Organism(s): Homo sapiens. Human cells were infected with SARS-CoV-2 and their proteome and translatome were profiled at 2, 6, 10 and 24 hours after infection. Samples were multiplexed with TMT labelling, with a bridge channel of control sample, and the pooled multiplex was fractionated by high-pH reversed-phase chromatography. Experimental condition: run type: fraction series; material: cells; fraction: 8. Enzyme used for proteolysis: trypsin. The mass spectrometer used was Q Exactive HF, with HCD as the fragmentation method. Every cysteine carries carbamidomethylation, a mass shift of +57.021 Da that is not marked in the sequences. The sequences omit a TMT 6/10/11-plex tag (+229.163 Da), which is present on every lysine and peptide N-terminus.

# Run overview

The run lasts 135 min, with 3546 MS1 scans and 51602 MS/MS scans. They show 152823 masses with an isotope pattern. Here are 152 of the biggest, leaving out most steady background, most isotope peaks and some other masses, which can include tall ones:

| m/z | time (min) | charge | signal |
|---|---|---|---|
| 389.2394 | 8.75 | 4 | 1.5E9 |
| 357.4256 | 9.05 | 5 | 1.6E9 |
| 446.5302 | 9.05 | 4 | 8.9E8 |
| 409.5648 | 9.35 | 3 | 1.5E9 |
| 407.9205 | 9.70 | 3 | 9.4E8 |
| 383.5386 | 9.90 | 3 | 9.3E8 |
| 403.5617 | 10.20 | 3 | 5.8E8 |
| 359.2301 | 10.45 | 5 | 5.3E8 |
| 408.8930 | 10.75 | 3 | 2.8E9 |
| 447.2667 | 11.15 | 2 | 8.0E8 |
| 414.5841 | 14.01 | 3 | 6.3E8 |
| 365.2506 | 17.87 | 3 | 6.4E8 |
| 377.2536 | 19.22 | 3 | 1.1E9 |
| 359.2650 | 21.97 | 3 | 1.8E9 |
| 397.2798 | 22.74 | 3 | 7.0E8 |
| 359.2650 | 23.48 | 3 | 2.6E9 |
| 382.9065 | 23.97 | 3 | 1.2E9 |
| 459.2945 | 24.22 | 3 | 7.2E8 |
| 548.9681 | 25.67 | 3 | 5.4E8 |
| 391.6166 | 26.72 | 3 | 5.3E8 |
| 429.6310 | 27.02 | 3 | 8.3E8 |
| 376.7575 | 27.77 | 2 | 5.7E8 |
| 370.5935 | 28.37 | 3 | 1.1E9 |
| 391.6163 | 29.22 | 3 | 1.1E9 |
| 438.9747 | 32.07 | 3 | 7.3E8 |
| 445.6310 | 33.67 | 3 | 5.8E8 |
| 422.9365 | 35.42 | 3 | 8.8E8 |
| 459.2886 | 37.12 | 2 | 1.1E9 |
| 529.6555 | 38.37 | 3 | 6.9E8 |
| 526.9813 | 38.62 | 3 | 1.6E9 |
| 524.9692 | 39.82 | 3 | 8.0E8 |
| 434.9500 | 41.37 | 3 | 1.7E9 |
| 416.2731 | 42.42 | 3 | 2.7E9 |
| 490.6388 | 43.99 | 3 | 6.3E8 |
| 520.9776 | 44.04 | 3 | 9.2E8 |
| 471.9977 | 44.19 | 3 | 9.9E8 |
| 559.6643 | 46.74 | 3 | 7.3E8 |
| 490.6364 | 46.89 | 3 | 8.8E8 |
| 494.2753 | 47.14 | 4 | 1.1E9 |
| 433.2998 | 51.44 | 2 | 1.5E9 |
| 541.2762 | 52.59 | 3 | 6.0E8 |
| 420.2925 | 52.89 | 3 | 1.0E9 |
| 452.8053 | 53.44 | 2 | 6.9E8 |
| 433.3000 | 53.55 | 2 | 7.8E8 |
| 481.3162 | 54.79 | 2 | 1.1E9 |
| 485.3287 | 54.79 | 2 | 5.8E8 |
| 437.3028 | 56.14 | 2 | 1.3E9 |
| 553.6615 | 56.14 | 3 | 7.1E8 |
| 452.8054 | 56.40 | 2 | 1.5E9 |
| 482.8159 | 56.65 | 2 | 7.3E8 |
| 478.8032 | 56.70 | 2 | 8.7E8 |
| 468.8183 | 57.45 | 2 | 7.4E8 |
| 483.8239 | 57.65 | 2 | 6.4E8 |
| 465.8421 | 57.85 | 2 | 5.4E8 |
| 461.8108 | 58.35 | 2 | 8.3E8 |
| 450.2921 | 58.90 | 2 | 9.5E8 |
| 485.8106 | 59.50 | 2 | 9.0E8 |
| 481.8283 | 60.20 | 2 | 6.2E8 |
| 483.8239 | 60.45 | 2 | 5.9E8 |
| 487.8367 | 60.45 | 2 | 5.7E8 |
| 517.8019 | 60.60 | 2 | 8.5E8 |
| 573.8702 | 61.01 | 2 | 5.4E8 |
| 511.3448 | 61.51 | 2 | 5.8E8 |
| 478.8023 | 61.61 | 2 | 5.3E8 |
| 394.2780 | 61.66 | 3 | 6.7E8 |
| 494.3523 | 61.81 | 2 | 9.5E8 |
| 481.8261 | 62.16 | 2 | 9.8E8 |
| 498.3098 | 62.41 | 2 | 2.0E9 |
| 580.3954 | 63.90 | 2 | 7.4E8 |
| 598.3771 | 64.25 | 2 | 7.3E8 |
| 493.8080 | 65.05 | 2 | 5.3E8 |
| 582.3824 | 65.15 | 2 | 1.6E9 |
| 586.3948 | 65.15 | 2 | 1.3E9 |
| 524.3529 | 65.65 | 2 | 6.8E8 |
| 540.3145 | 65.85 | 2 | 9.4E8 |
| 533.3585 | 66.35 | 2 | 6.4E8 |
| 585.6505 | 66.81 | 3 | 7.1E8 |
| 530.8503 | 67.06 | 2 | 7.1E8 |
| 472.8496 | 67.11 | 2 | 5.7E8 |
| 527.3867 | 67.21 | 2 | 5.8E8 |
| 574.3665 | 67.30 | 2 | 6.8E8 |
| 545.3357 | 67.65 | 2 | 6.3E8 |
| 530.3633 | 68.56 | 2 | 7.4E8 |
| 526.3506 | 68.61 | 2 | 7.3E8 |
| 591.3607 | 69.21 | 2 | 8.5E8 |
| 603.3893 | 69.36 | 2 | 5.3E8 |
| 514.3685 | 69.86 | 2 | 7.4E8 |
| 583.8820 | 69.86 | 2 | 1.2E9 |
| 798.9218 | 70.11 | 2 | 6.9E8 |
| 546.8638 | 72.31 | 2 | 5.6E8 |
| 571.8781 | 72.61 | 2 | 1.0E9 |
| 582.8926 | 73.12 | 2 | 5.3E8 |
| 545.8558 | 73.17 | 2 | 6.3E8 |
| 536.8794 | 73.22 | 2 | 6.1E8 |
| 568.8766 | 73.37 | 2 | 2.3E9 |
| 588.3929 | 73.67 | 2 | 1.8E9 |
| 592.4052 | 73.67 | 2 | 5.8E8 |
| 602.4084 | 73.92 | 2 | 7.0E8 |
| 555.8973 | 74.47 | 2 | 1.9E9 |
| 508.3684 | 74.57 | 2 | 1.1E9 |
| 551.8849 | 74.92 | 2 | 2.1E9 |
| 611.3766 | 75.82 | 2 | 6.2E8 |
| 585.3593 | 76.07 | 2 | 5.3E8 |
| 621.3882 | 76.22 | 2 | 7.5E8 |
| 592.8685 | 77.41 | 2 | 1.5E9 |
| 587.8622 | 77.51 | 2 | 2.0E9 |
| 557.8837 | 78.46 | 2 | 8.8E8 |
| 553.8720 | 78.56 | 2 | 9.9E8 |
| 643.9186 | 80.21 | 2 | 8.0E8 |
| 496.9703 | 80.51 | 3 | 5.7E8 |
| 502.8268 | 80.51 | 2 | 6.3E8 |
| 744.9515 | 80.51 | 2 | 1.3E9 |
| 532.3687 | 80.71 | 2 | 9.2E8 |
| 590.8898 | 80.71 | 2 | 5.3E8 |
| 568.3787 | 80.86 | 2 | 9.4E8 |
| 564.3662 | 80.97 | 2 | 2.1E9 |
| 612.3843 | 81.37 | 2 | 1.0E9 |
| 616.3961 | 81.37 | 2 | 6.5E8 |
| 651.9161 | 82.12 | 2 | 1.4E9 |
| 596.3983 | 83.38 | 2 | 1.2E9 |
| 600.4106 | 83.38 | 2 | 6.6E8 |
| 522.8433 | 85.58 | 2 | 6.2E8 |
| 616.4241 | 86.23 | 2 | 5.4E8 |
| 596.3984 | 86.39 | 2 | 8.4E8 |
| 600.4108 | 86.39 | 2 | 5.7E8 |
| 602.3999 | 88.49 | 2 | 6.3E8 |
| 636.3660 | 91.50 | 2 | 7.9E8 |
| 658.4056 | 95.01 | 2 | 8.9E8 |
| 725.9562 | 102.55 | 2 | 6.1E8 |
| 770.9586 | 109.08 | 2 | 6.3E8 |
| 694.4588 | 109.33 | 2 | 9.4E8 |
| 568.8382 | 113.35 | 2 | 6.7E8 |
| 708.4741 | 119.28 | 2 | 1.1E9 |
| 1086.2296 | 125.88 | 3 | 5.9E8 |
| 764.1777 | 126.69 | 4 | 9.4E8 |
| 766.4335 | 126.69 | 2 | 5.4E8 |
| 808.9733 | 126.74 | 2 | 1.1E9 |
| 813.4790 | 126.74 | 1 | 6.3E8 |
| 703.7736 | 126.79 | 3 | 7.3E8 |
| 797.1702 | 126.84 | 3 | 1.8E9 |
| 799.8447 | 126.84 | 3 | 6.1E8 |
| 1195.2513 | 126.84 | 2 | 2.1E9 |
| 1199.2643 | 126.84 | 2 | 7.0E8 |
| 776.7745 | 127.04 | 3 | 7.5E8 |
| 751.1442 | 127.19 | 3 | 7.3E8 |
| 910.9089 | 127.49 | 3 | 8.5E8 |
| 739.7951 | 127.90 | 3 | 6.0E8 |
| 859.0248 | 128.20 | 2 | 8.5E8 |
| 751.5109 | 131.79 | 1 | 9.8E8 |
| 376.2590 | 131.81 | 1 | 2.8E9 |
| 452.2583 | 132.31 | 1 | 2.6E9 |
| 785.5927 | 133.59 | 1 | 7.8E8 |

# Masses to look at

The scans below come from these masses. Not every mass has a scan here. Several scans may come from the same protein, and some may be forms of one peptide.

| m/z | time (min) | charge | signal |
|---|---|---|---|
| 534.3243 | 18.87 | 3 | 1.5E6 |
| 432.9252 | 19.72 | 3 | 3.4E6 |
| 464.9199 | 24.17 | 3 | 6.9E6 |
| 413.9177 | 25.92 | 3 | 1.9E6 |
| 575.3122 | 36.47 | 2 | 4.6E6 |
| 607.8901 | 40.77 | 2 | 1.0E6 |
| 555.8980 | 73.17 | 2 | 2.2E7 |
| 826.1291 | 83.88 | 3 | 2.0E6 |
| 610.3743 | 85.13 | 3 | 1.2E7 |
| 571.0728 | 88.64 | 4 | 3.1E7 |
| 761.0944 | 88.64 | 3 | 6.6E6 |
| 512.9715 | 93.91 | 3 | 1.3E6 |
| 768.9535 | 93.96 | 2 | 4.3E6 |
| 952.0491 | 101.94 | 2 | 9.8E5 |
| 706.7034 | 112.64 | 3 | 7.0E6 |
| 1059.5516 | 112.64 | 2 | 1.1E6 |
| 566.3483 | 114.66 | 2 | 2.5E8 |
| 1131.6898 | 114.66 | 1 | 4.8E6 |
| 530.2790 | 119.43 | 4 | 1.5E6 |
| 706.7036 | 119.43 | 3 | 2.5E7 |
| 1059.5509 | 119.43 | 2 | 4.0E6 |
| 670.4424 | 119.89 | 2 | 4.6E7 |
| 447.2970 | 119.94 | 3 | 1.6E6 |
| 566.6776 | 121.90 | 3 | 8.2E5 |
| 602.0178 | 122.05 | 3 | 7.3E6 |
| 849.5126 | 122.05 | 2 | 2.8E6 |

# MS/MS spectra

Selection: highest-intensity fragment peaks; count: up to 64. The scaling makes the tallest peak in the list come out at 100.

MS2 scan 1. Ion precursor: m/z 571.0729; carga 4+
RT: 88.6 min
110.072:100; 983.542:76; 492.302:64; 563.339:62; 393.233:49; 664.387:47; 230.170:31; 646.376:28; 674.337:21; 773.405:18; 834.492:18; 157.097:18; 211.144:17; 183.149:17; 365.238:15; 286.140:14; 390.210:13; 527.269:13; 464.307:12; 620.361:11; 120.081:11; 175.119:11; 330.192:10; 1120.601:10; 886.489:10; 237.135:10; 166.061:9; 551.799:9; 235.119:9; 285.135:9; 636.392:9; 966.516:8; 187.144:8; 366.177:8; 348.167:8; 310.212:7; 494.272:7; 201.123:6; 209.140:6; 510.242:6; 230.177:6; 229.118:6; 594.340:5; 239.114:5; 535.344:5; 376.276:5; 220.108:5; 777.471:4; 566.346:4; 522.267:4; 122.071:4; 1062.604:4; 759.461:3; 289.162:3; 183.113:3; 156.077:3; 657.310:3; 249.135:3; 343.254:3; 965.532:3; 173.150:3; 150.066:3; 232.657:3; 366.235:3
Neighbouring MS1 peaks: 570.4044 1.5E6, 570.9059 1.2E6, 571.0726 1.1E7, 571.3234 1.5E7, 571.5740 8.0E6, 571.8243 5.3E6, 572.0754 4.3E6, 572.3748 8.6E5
Rank 1: YVATLGVEVHPLVFHTNR 0.99
Protein: GTP-binding nuclear protein Ran (RAN, P62826)
Peak identities: 110.072 (imm H); 983.542 (y8); 492.302 (b2); 563.339 (b3); 393.233 (b1); 664.387 (b4); 230.170 (intact tag); 646.376 (b4-H2O); 674.337 (y5); 773.405 (y6); 834.492 (b6); 157.097 (internal GV); 211.144 (internal PL); 183.149 (internal PL-CO); 365.238 (a1); 286.140 (internal GVE); 390.210 (y3); 527.269 (y4); 464.307 (a2); 120.081 (imm F); 175.119 (y1); 1120.601 (y9); 886.489 (y7); 237.135 (internal VH); 551.799 (y9-H2O++); 235.119 (internal HP); 285.135 (internal FH); 636.392 (a4); 966.516 (y8-NH3); 366.177 (internal EVH); 348.167 (internal EVH-H2O); 310.212 (internal PLV); 201.123 (internal VE-CO); 209.140 (internal VH-CO); 510.242 (y4-NH3); 229.118 (internal VE); 594.340 (internal PLVFH); 239.114 (internal HT); 535.344 (a3); 777.471 (b5); 1062.604 (b8); 759.461 (b5-H2O); 289.162 (y2); 657.310 (y5-NH3); 965.532 (y8-H2O)

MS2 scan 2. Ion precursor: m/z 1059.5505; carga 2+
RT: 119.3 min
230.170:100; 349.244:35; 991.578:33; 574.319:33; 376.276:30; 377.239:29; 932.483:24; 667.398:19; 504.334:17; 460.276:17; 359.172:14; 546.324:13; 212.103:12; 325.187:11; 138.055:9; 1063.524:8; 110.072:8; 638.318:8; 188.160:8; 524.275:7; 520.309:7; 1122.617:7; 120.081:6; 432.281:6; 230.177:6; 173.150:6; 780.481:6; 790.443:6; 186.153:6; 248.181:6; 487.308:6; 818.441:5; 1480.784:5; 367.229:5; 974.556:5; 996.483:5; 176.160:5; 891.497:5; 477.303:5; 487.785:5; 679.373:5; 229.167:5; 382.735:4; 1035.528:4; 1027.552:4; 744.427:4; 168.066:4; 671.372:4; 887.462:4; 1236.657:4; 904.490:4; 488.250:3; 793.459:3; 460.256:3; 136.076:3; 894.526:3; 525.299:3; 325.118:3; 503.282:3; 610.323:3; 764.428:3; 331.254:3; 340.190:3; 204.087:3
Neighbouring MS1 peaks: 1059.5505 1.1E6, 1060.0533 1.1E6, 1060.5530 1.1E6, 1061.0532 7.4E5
Rank 1: FM[Oxidation]NPFNMPNLYQK 0.99
Protein: Stress-induced-phosphoprotein 1 (STIP1, P31948)
Peak identities: 230.170 (intact tag); 349.244 (a1); 991.578 (y6); 574.319 (b3-CH4SO); 376.276 (y1); 377.239 (b1); 932.483 (b6-CH4SO); 667.398 (y3); 504.334 (y2); 460.276 (b2-CH4SO); 359.172 (internal NPF); 325.187 (internal PNL); 1063.524 (b7-CH4SO); 638.318 (b3); 524.275 (b2); 1122.617 (y7); 120.081 (imm F); 780.481 (y4); 487.308 (y2-NH3); 818.441 (b5-CH4SO); 1480.784 (y10); 974.556 (y6-NH3); 996.483 (b6); 1027.552 (precursor-CH4SO++); 671.372 (b4-CH4SO); 1236.657 (y8); 488.250 (internal PNLY); 136.076 (imm Y); 894.526 (y5); 610.323 (a3)

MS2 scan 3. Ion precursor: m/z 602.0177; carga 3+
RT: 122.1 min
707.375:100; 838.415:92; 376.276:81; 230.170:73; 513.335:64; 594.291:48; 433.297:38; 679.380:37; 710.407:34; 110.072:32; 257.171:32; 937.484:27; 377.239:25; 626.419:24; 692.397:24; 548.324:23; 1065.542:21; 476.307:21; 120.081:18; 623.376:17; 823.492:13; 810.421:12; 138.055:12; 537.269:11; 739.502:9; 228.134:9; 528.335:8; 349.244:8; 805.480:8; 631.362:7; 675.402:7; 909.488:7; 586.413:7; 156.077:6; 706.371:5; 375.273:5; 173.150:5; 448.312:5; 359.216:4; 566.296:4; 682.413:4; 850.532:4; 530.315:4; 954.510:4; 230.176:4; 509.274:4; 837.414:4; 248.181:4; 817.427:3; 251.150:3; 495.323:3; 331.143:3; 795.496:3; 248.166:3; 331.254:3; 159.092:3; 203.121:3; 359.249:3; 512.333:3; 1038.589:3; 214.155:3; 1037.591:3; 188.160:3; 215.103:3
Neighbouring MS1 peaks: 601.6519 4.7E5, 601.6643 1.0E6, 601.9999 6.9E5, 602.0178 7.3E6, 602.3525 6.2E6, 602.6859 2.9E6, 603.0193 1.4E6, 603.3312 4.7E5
Rank 1: FCGLMVQLLHK 0.99
Protein: Ribosomal RNA small subunit methyltransferase NEP1 (EMG1, Q92979)
Peak identities: 707.375 (b4); 838.415 (b5); 376.276 (y1); 230.170 (intact tag); 513.335 (y2); 594.291 (b3); 679.380 (a4); 110.072 (imm H); 257.171 (y2++); 937.484 (b6); 377.239 (b1); 626.419 (y3); 1065.542 (b7); 120.081 (imm F); 810.421 (a5); 537.269 (b2); 739.502 (y4); 228.134 (internal VQ); 349.244 (a1); 909.488 (a6); 706.371 (b10-NH3++); 566.296 (a3); 850.532 (y5-NH3); 509.274 (a2); 251.150 (internal LH); 495.323 (y2-H2O); 331.143 (internal CGL); 359.249 (y1-NH3)

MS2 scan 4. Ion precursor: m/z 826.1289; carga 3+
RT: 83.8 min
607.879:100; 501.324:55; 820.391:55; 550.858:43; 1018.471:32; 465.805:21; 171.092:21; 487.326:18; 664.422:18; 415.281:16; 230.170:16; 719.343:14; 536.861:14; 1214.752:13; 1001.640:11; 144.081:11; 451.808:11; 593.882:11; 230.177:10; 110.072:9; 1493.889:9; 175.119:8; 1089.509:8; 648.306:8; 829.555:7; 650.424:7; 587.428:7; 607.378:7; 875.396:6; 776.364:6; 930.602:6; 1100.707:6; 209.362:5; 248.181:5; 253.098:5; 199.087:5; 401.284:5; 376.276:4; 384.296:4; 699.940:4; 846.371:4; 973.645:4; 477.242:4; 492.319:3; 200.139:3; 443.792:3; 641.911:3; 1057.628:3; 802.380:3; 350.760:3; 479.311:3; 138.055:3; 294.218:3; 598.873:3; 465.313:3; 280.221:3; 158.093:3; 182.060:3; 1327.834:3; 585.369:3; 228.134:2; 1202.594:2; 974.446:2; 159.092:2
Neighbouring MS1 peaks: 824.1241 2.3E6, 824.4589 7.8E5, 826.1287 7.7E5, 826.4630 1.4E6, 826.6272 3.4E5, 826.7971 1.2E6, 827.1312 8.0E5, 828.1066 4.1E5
Rank 1: no peptide assigned

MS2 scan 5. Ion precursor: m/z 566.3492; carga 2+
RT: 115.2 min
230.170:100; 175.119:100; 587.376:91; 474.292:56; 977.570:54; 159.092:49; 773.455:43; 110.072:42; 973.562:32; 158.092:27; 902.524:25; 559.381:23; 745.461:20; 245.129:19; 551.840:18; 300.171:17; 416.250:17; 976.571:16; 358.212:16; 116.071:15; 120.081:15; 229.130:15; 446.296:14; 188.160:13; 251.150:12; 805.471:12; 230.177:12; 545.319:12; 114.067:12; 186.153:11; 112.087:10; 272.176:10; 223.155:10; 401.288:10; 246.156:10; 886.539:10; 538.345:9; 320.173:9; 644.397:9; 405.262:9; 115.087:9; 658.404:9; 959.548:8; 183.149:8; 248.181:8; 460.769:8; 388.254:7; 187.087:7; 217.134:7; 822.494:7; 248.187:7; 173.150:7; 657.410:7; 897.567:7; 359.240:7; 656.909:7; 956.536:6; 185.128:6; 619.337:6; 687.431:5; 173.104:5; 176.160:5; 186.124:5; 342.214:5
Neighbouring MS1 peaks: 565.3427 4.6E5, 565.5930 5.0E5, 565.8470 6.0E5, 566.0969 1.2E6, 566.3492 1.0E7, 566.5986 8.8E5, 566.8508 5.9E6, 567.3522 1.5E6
Rank 1: PFLWLAR 0.99
Protein: GTP-binding nuclear protein Ran (RAN, P62826)
Peak identities: 230.170 (intact tag); 175.119 (y1); 587.376 (b3); 474.292 (b2); 159.092 (imm W); 773.455 (b4); 158.092 (y1-NH3); 559.381 (a3); 745.461 (a4); 300.171 (internal LW); 120.081 (imm F); 229.130 (y2-NH3); 446.296 (a2); 805.471 (y6); 545.319 (y4); 112.087 (imm R-NH3); 272.176 (internal LW-CO); 246.156 (y2); 886.539 (b5); 658.404 (y5); 359.240 (y3); 185.128 (internal LA); 342.214 (y3-NH3)

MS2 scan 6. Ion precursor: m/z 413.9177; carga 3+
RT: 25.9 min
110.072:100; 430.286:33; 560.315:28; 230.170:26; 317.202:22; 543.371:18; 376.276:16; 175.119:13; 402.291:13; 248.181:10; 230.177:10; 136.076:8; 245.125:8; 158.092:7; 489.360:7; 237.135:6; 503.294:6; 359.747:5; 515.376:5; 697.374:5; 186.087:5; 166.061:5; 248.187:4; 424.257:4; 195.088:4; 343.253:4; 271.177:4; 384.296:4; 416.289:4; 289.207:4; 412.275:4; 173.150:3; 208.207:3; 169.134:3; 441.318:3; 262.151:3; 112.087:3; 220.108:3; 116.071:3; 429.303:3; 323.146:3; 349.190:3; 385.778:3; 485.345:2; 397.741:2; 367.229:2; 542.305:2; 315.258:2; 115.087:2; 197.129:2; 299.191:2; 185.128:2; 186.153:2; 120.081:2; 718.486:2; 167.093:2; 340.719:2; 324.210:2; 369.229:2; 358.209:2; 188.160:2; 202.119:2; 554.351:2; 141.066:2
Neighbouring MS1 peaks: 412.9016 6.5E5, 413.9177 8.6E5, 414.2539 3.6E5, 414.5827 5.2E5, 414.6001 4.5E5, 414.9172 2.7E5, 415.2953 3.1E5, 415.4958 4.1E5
Rank 1: SIIHGGAISR 0.99
Protein: Multiple PDZ domain protein (MPDZ, O75970)
Peak identities: 110.072 (imm H); 430.286 (b2); 560.315 (y6); 230.170 (intact tag); 317.202 (b1); 543.371 (b3); 175.119 (y1); 402.291 (a2); 245.125 (y2-NH3); 158.092 (y1-NH3); 503.294 (y5); 515.376 (a3); 697.374 (y7); 186.087 (internal GGA); 424.257 (b7-H2O++); 195.088 (internal HG); 289.207 (a1); 412.275 (b2-H2O); 262.151 (y2); 112.087 (imm R-NH3); 323.146 (internal HGGA); 349.190 (y7++); 397.741 (b6++); 542.305 (y6-H2O); 185.128 (internal AI); 167.093 (internal HG-CO); 340.719 (b4++); 369.229 (b5++); 358.209 (y3-NH3)

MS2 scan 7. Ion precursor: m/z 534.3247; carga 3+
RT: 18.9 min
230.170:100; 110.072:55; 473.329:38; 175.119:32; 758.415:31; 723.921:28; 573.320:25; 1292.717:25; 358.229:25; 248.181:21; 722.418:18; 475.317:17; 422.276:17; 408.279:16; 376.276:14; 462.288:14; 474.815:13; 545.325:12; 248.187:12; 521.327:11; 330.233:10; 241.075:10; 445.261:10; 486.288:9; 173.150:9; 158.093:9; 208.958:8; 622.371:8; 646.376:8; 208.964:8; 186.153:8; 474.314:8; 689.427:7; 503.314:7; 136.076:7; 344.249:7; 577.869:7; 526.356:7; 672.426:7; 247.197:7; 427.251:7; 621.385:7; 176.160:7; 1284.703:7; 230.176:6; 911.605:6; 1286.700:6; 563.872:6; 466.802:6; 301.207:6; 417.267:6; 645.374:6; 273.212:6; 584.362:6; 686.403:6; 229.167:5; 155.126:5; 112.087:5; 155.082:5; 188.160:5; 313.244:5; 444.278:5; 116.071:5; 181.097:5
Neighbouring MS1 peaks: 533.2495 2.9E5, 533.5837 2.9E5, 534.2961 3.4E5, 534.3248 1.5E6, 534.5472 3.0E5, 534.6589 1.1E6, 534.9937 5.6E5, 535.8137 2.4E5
Rank 1: QQKPTLSGQR 0.99
Protein: eIF5-mimic protein 2 (BZW1, Q7L1Q6)
Peak identities: 230.170 (intact tag); 175.119 (y1); 758.415 (y7); 358.229 (b1); 422.276 (b3++); 462.288 (b4-NH3++); 521.327 (b5++); 330.233 (a1); 486.288 (b2); 158.093 (y1-NH3); 622.371 (y9++); 577.869 (b6++); 621.385 (b7++); 112.087 (imm R-NH3)

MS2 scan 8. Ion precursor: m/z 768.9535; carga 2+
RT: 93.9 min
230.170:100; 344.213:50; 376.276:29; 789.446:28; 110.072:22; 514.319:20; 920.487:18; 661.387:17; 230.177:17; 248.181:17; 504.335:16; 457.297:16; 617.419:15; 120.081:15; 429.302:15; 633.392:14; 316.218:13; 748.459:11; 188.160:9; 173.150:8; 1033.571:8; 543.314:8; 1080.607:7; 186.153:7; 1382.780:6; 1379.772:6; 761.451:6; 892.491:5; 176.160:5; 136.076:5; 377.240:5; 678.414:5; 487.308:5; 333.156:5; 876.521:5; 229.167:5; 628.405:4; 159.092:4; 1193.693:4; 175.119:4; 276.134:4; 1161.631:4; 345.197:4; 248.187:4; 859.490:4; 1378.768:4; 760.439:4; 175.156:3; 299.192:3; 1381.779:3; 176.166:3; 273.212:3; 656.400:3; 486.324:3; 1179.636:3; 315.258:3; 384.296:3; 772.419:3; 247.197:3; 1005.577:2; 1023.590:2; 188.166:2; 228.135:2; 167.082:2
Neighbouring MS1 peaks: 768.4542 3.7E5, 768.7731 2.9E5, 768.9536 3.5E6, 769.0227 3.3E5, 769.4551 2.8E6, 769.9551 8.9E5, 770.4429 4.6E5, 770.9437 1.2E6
Rank 1: NLGFQMLQK 0.99
Protein: SURP and G-patch domain-containing protein 2 (SUGP2, Q8IX01)
Peak identities: 230.170 (intact tag); 344.213 (b1); 376.276 (y1); 789.446 (b5); 514.319 (b3); 920.487 (b6); 661.387 (b4); 504.335 (y2); 457.297 (b2); 617.419 (y3); 120.081 (imm F); 429.302 (a2); 633.392 (a4); 316.218 (a1); 748.459 (y4); 1033.571 (b7); 1080.607 (y7); 761.451 (a5); 892.491 (a6); 487.308 (y2-NH3); 333.156 (internal GFQ); 876.521 (y5); 1193.693 (y8); 276.134 (internal FQ); 1161.631 (b8); 859.490 (y5-NH3); 760.439 (precursor-NH3++); 486.324 (a3); 772.419 (b5-NH3); 1005.577 (a7); 1023.590 (y6)

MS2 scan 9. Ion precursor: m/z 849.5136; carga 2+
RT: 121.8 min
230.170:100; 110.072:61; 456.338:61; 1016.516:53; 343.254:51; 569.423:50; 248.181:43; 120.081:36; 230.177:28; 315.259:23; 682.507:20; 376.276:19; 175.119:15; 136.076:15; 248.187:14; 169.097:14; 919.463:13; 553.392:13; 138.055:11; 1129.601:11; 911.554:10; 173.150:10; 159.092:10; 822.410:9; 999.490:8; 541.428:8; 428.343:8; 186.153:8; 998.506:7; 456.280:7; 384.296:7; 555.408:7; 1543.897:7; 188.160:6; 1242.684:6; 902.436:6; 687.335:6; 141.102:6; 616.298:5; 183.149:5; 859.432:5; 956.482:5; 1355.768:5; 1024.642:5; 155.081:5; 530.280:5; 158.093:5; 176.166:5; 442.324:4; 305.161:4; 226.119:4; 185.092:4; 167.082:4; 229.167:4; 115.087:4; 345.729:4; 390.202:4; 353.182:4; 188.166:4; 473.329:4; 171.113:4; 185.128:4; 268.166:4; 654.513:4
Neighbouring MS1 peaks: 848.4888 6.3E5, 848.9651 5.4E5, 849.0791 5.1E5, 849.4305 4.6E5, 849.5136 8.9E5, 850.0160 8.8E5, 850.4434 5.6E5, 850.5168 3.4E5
Rank 1: LLLLPPPSASSAFR 0.99
Protein: Isoform 2 of Phosphoribosyl pyrophosphate synthase-associated protein 1 (PRPSAP1, Q14558-2)
Peak identities: 230.170 (intact tag); 456.338 (b2); 1016.516 (y10); 343.254 (b1); 569.423 (b3); 120.081 (imm F); 315.259 (a1); 682.507 (b4); 175.119 (y1); 919.463 (y9); 1129.601 (y11); 822.410 (y8); 999.490 (y10-NH3); 541.428 (a3); 428.343 (a2); 998.506 (y10-H2O); 1242.684 (y12); 902.436 (y9-NH3); 1355.768 (y13); 158.093 (y1-NH3); 305.161 (y2-NH3); 185.092 (internal PS); 167.082 (internal PS-H2O); 353.182 (internal PPSA); 654.513 (a4)

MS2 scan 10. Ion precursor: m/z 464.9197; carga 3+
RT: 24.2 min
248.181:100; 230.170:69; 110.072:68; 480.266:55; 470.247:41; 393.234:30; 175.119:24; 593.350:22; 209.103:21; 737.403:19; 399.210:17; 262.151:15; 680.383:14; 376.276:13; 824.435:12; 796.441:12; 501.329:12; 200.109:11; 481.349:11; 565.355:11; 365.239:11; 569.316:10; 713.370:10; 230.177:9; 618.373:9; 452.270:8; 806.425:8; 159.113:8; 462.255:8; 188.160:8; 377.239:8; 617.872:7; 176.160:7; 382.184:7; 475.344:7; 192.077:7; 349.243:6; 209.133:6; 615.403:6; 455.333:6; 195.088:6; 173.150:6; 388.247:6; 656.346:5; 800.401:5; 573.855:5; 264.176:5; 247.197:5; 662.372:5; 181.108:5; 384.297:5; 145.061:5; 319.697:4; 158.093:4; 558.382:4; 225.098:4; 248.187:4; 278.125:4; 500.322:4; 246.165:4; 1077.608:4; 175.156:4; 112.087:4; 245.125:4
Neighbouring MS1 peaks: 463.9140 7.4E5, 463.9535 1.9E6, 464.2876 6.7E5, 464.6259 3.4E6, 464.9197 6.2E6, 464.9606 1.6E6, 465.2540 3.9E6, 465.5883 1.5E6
Rank 1: YSLSGSVAHSR 0.99
Protein: SURP and G-patch domain-containing protein 2 (SUGP2, Q8IX01)
Peak identities: 230.170 (intact tag); 110.072 (imm H); 480.266 (b2); 470.247 (y4); 393.234 (b1); 175.119 (y1); 593.350 (b3); 209.103 (internal AH); 737.403 (b5); 399.210 (y3); 262.151 (y2); 680.383 (b4); 824.435 (b6); 796.441 (a6); 200.109 (y3++); 565.355 (a3); 365.239 (a1); 569.316 (y5); 713.370 (y7); 452.270 (a2); 806.425 (b6-H2O); 462.255 (b2-H2O); 382.184 (y3-NH3); 656.346 (y6); 800.401 (y8); 662.372 (b4-H2O); 181.108 (internal AH-CO); 145.061 (internal SG); 158.093 (y1-NH3); 225.098 (internal HS); 112.087 (imm R-NH3); 245.125 (y2-NH3)

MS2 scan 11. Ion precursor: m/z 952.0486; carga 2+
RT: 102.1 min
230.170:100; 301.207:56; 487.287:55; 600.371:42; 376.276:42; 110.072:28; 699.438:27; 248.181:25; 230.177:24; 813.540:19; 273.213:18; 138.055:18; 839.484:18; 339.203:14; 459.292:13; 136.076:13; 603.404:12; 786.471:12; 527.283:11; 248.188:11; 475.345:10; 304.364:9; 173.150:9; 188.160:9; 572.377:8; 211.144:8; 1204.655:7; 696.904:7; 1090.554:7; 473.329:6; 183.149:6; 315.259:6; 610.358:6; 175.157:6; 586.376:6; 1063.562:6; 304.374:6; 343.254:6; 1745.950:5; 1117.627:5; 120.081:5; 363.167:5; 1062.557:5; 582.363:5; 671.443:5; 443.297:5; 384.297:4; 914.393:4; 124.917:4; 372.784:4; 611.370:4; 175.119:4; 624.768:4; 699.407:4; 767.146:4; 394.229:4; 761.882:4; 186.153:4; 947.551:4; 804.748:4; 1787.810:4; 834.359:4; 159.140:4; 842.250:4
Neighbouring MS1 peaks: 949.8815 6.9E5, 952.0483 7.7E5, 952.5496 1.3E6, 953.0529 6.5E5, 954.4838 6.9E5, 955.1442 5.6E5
Rank 1: AWLVSSGCPLQVK 0.99
Protein: SURP and G-patch domain-containing protein 2 (SUGP2, Q8IX01)
Peak identities: 230.170 (intact tag); 301.207 (b1); 487.287 (b2); 600.371 (b3); 376.276 (y1); 699.438 (b4); 813.540 (y5); 273.213 (a1); 339.203 (internal PLQ); 459.292 (a2); 603.404 (y3); 786.471 (b5); 475.345 (y2); 572.377 (a3); 211.144 (internal PL); 1204.655 (y9); 1090.554 (b8); 183.149 (internal PL-CO); 586.376 (y3-NH3); 1063.562 (a8 M+1); 1117.627 (y8); 1062.557 (a8); 582.363 (b3-H2O); 671.443 (a4)

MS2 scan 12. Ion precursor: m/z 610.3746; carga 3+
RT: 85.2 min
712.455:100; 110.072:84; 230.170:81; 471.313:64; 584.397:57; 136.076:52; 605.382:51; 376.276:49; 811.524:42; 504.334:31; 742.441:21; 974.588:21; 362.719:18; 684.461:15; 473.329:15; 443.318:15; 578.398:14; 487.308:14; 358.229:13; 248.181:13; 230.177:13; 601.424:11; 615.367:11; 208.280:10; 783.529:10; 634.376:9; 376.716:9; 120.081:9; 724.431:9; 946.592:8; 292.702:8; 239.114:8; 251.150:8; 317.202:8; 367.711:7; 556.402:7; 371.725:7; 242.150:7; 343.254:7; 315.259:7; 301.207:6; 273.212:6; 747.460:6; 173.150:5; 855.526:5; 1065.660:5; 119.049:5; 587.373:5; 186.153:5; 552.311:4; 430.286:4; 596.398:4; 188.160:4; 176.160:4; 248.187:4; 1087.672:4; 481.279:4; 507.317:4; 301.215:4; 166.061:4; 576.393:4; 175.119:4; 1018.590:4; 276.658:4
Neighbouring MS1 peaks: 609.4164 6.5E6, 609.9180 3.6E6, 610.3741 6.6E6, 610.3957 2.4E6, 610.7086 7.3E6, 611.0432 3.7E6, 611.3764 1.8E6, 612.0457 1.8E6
Rank 1: AGLLQVYIHTQK 0.99
Protein: Ribosomal RNA small subunit methyltransferase NEP1 (EMG1, Q92979)
Peak identities: 712.455 (b5); 110.072 (imm H); 230.170 (intact tag); 471.313 (b3); 584.397 (b4); 136.076 (imm Y); 605.382 (y3); 376.276 (y1); 811.524 (b6); 504.334 (y2); 742.441 (y4); 974.588 (b7); 362.719 (y4-H2O++); 684.461 (a5); 443.318 (a3); 487.308 (y2-NH3); 358.229 (b2); 783.529 (a6); 724.431 (y4-H2O); 946.592 (a7); 239.114 (internal HT); 251.150 (internal IH); 556.402 (a4); 371.725 (y4++); 242.150 (internal LQ); 301.207 (b1); 273.212 (a1); 855.526 (y5); 587.373 (y3-H2O); 1087.672 (b8); 1018.590 (y6)

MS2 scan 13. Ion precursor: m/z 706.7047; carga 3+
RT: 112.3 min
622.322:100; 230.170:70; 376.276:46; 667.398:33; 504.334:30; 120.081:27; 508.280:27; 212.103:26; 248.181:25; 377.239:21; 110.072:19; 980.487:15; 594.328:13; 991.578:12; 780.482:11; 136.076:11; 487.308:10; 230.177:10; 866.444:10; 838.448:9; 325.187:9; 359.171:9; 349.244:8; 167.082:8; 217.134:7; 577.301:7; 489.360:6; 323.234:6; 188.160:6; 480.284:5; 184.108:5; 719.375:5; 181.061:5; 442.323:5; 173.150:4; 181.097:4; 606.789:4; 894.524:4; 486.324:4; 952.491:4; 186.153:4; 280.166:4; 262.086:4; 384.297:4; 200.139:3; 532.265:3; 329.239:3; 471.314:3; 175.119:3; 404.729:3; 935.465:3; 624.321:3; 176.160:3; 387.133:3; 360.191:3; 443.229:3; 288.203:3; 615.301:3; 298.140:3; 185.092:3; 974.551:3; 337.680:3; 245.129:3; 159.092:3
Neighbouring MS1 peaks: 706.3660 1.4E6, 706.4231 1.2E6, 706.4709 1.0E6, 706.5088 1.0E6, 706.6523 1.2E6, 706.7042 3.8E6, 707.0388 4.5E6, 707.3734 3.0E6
The same neutral mass as scan 2, in a different charge state, but 7 min earlier. A modification may sit on another residue here, which would move the fragments between the two sites. Recurring here: that scan's b1, y1, y2, y3, y4, y5 and y6.
Rank 1: FMNPFNM[Oxidation]PNLYQK 0.99
Protein: Stress-induced-phosphoprotein 1 (STIP1, P31948)
Peak identities: 622.322 (b3); 230.170 (intact tag); 376.276 (y1); 667.398 (y3); 504.334 (y2); 120.081 (imm F); 508.280 (b2); 212.103 (internal NP); 377.239 (b1); 980.487 (b6); 594.328 (a3); 991.578 (y6); 780.482 (y4); 136.076 (imm Y); 487.308 (y2-NH3); 866.444 (b5); 838.448 (a5); 325.187 (internal PNL); 359.171 (internal NPF); 349.244 (a1); 217.134 (internal PF-CO); 480.284 (a2); 184.108 (internal NP-CO); 719.375 (b4); 894.524 (y5); 486.324 (y2-H2O); 952.491 (a6); 262.086 (internal NM[Oxidation]); 974.551 (y6-NH3); 245.129 (internal PF)

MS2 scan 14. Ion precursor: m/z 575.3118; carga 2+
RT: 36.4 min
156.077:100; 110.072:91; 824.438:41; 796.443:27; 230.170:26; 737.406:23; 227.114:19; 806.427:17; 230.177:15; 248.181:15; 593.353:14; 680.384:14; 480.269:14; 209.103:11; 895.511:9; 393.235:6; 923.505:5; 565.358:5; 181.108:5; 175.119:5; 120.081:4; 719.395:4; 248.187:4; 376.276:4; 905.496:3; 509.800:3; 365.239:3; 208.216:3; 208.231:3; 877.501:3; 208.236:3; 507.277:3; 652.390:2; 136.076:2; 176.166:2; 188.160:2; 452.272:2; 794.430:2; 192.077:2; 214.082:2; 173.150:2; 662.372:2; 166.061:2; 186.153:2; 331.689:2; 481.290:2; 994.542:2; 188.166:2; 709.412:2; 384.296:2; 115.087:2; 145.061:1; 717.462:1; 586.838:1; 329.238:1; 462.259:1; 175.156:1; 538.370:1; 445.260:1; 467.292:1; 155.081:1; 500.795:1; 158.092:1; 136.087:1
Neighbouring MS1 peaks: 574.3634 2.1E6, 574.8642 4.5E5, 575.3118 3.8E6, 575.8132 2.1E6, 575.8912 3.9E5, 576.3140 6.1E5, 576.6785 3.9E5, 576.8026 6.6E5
Relative to scan 10, the neutral mass is about 243.13 Da lighter. Shared peaks include scan 10's b1, b2, b3, b4, b5 and b6. Moved by the same mass: that scan's y3 to 156.077 (y1 here), y4 to 227.114 (y2 here).
Rank 1: YSLSGSVAH 0.99
Protein: SURP and G-patch domain-containing protein 2 (SUGP2, Q8IX01)
Peak identities: 156.077 (y1); 110.072 (imm H); 824.438 (b6); 796.443 (a6); 230.170 (intact tag); 737.406 (b5); 227.114 (y2); 806.427 (b6-H2O); 593.353 (b3); 680.384 (b4); 480.269 (b2); 209.103 (y2-H2O); 895.511 (a7); 393.235 (b1); 923.505 (b7); 565.358 (a3); 719.395 (b5-H2O); 905.496 (b7-H2O); 365.239 (a1); 652.390 (a4); 136.076 (imm Y); 452.272 (a2); 662.372 (b4-H2O); 994.542 (b8); 709.412 (a5); 145.061 (internal SG); 462.259 (b2-H2O)

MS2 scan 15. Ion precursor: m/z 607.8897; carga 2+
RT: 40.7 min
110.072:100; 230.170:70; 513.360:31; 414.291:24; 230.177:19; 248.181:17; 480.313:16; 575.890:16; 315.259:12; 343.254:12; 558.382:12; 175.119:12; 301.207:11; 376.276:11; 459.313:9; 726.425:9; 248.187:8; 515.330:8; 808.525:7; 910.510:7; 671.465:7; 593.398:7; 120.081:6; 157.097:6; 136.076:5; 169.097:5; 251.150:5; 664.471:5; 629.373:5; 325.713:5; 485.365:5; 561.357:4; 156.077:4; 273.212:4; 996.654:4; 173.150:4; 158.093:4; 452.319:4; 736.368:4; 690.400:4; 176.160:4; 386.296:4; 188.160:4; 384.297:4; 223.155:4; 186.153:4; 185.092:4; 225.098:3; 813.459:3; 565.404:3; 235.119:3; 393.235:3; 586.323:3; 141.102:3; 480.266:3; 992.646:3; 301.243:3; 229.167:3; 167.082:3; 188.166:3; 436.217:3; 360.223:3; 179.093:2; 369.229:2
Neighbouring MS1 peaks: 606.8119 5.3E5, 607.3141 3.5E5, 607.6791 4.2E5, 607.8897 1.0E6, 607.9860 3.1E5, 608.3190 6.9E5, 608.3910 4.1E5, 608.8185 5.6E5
Rank 1: unidentified

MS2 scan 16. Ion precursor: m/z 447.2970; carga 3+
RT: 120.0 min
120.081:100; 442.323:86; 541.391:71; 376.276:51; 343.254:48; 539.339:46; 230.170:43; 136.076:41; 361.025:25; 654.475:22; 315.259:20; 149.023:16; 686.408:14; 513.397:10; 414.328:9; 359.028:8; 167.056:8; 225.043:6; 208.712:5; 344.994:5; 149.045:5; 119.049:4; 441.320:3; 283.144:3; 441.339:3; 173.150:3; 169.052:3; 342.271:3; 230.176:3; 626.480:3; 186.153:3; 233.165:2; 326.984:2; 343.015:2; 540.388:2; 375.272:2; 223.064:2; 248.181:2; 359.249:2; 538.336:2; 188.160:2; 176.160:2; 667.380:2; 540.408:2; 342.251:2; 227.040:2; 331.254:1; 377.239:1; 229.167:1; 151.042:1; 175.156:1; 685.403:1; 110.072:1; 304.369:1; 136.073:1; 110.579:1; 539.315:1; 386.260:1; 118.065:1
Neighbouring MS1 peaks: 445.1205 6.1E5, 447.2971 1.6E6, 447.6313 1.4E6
Rank 1: IVVLFYK 0.99
Protein: eIF5-mimic protein 2 (BZW1, Q7L1Q6) (or a close relative)
Peak identities: 120.081 (imm F); 442.323 (b2); 541.391 (b3); 376.276 (y1); 343.254 (b1); 539.339 (y2); 230.170 (intact tag); 136.076 (imm Y); 654.475 (b4); 315.259 (a1); 686.408 (y3); 513.397 (a3); 414.328 (a2); 626.480 (a4); 359.249 (y1-NH3)

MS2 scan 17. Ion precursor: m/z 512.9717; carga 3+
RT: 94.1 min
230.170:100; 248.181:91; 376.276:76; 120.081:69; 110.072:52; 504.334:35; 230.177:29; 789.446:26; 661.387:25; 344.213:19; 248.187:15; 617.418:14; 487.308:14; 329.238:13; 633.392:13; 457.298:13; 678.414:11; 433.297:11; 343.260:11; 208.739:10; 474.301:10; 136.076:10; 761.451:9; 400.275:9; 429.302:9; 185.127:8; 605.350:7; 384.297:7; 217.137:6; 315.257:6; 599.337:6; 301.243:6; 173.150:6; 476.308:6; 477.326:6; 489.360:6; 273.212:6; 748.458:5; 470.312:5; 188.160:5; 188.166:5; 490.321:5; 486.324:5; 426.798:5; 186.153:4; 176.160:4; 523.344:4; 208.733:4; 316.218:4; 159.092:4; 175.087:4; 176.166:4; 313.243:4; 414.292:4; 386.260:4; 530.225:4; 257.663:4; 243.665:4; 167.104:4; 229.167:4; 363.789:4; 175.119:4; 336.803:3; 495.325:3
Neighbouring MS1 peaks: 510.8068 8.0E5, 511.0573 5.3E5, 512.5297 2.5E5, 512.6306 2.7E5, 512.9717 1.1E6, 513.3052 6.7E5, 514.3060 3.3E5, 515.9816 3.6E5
The same neutral mass as scan 8, in a different charge state and at about the same time. The peaks in common include that scan's b1, b2, b4, b5, y1, y2, y3 and y4.
Rank 1: NLGFQMLQK 0.99
Protein: SURP and G-patch domain-containing protein 2 (SUGP2, Q8IX01)
Peak identities: 230.170 (intact tag); 376.276 (y1); 120.081 (imm F); 504.334 (y2); 789.446 (b5); 661.387 (b4); 344.213 (b1); 617.418 (y3); 487.308 (y2-NH3); 633.392 (a4); 457.298 (b2); 761.451 (a5); 429.302 (a2); 748.458 (y4); 486.324 (a3); 316.218 (a1)

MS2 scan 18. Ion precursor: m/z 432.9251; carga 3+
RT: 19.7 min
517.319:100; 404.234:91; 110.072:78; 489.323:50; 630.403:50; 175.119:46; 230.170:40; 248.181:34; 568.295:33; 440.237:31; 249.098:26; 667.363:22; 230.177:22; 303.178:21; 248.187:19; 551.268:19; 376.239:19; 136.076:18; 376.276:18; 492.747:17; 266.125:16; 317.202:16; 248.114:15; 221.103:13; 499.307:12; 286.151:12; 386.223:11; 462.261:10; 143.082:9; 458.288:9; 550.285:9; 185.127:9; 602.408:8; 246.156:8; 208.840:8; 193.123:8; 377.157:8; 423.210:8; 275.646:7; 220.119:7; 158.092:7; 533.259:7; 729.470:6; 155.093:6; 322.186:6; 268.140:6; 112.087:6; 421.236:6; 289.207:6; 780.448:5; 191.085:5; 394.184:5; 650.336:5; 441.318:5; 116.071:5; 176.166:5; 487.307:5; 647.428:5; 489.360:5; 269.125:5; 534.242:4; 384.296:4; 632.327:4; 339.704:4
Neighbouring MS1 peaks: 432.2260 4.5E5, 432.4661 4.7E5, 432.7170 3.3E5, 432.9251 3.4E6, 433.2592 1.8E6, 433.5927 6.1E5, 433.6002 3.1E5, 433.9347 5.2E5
Rank 1: SSILVQHQR 0.99
Protein: Zinc finger protein 24 (ZNF24, P17028)
Peak identities: 517.319 (b3); 404.234 (b2); 110.072 (imm H); 489.323 (a3); 630.403 (b4); 175.119 (y1); 230.170 (intact tag); 568.295 (y4); 440.237 (y3); 667.363 (y5); 303.178 (y2); 551.268 (y4-NH3); 376.239 (a2); 266.125 (internal QH); 317.202 (b1); 499.307 (b3-H2O); 286.151 (y2-NH3); 386.223 (b2-H2O); 550.285 (y4-H2O); 602.408 (a4); 423.210 (y3-NH3); 158.092 (y1-NH3); 729.470 (b5); 112.087 (imm R-NH3); 289.207 (a1); 780.448 (y6); 394.184 (internal QHQ); 650.336 (y5-NH3)

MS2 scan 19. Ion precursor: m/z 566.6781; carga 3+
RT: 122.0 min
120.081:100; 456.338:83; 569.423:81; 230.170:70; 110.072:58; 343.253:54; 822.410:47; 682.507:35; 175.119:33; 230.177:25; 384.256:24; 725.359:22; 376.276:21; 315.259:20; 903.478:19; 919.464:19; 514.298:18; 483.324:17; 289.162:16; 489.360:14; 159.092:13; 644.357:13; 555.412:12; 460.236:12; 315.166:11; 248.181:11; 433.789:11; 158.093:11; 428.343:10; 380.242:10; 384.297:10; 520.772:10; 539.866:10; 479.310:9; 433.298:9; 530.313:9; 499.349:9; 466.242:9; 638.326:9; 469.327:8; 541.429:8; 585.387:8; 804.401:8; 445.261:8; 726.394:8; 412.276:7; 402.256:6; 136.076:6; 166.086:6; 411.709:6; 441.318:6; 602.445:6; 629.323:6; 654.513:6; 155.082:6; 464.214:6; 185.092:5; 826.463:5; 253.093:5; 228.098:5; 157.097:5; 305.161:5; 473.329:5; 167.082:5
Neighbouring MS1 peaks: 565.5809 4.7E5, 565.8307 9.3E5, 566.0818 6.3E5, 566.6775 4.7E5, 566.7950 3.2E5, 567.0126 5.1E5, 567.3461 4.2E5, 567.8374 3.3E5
The same neutral mass as scan 9, at another charge and at about the same time. The peaks in common include scan 9's b1, b2, b3, b4, y1, y8 and y9.
Rank 1: LLLLPPPSASSAFR 0.99
Protein: Isoform 2 of Phosphoribosyl pyrophosphate synthase-associated protein 1 (PRPSAP1, Q14558-2)
Peak identities: 120.081 (imm F); 456.338 (b2); 569.423 (b3); 230.170 (intact tag); 343.253 (b1); 822.410 (y8); 682.507 (b4); 175.119 (y1); 725.359 (y7); 315.259 (a1); 919.464 (y9); 460.236 (y9++); 158.093 (y1-NH3); 428.343 (a2); 638.326 (y6); 541.429 (a3); 804.401 (y8-H2O); 411.709 (y8++); 654.513 (a4); 185.092 (internal PS); 157.097 (internal PS-CO); 305.161 (y2-NH3); 167.082 (internal PS-H2O)

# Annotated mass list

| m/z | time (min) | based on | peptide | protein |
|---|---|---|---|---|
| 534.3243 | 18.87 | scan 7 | QQKPTLSGQR | BZW1 |
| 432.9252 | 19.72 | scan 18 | SSILVQHQR | ZNF24 |
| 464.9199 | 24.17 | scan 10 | YSLSGSVAHSR | SUGP2 |
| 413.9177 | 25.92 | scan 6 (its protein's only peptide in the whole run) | SIIHGGAISR | MPDZ (rests on one peptide) |
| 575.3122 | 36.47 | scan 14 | YSLSGSVAH | SUGP2 |
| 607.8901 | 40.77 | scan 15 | not assigned | - |
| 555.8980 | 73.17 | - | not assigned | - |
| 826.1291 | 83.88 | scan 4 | not assigned | - |
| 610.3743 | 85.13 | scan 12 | AGLLQVYIHTQK | EMG1 |
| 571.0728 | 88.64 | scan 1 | YVATLGVEVHPLVFHTNR | RAN |
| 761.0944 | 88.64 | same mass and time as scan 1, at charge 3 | YVATLGVEVHPLVFHTNR | RAN |
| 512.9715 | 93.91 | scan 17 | NLGFQMLQK | SUGP2 |
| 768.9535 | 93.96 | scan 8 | NLGFQMLQK | SUGP2 |
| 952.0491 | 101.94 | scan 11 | AWLVSSGCPLQVK | SUGP2 |
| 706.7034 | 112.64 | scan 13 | FMNPFNM[Oxidation]PNLYQK | STIP1 |
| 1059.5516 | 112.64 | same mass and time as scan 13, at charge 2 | FMNPFNM[Oxidation]PNLYQK | STIP1 |
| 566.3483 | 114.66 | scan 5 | PFLWLAR | RAN |
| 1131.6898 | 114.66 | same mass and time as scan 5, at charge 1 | PFLWLAR | RAN |
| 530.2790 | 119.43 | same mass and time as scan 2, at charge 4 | FM[Oxidation]NPFNMPNLYQK | STIP1 |
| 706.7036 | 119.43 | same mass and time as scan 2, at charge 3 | FM[Oxidation]NPFNMPNLYQK | STIP1 |
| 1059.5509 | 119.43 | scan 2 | FM[Oxidation]NPFNMPNLYQK | STIP1 |
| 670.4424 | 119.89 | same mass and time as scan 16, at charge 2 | IVVLFYK | BZW1 (or a close relative) |
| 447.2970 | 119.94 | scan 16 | IVVLFYK | BZW1 (or a close relative) |
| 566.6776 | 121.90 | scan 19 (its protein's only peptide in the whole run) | LLLLPPPSASSAFR | PRPSAP1 (rests on one peptide) |
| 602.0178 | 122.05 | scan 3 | FCGLMVQLLHK | EMG1 |
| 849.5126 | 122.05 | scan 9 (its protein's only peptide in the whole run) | LLLLPPPSASSAFR | PRPSAP1 (rests on one peptide) |

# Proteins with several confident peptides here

- Scans 1 and 5: 2 peptides of GTP-binding nuclear protein Ran (RAN, P62826). These scans cover residues 39-56 and 160-166 of its 216 residues.
- Scans 3 and 12: 2 peptides of Ribosomal RNA small subunit methyltransferase NEP1 (EMG1, Q92979). These scans cover residues 103-114 and 133-143 of its 244 residues.
- Scans 7 and 16: 2 peptides of eIF5-mimic protein 2 (BZW1, Q7L1Q6). These scans cover residues 6-15 and 362-368 of its 419 residues. 1 of the peptides could also come from a close relative.
- Scans 8, 10, 11, 14 and 17: 4 peptides of SURP and G-patch domain-containing protein 2 (SUGP2, Q8IX01). These scans cover residues 63-73, 533-545 and 1013-1021 of its 1082 residues.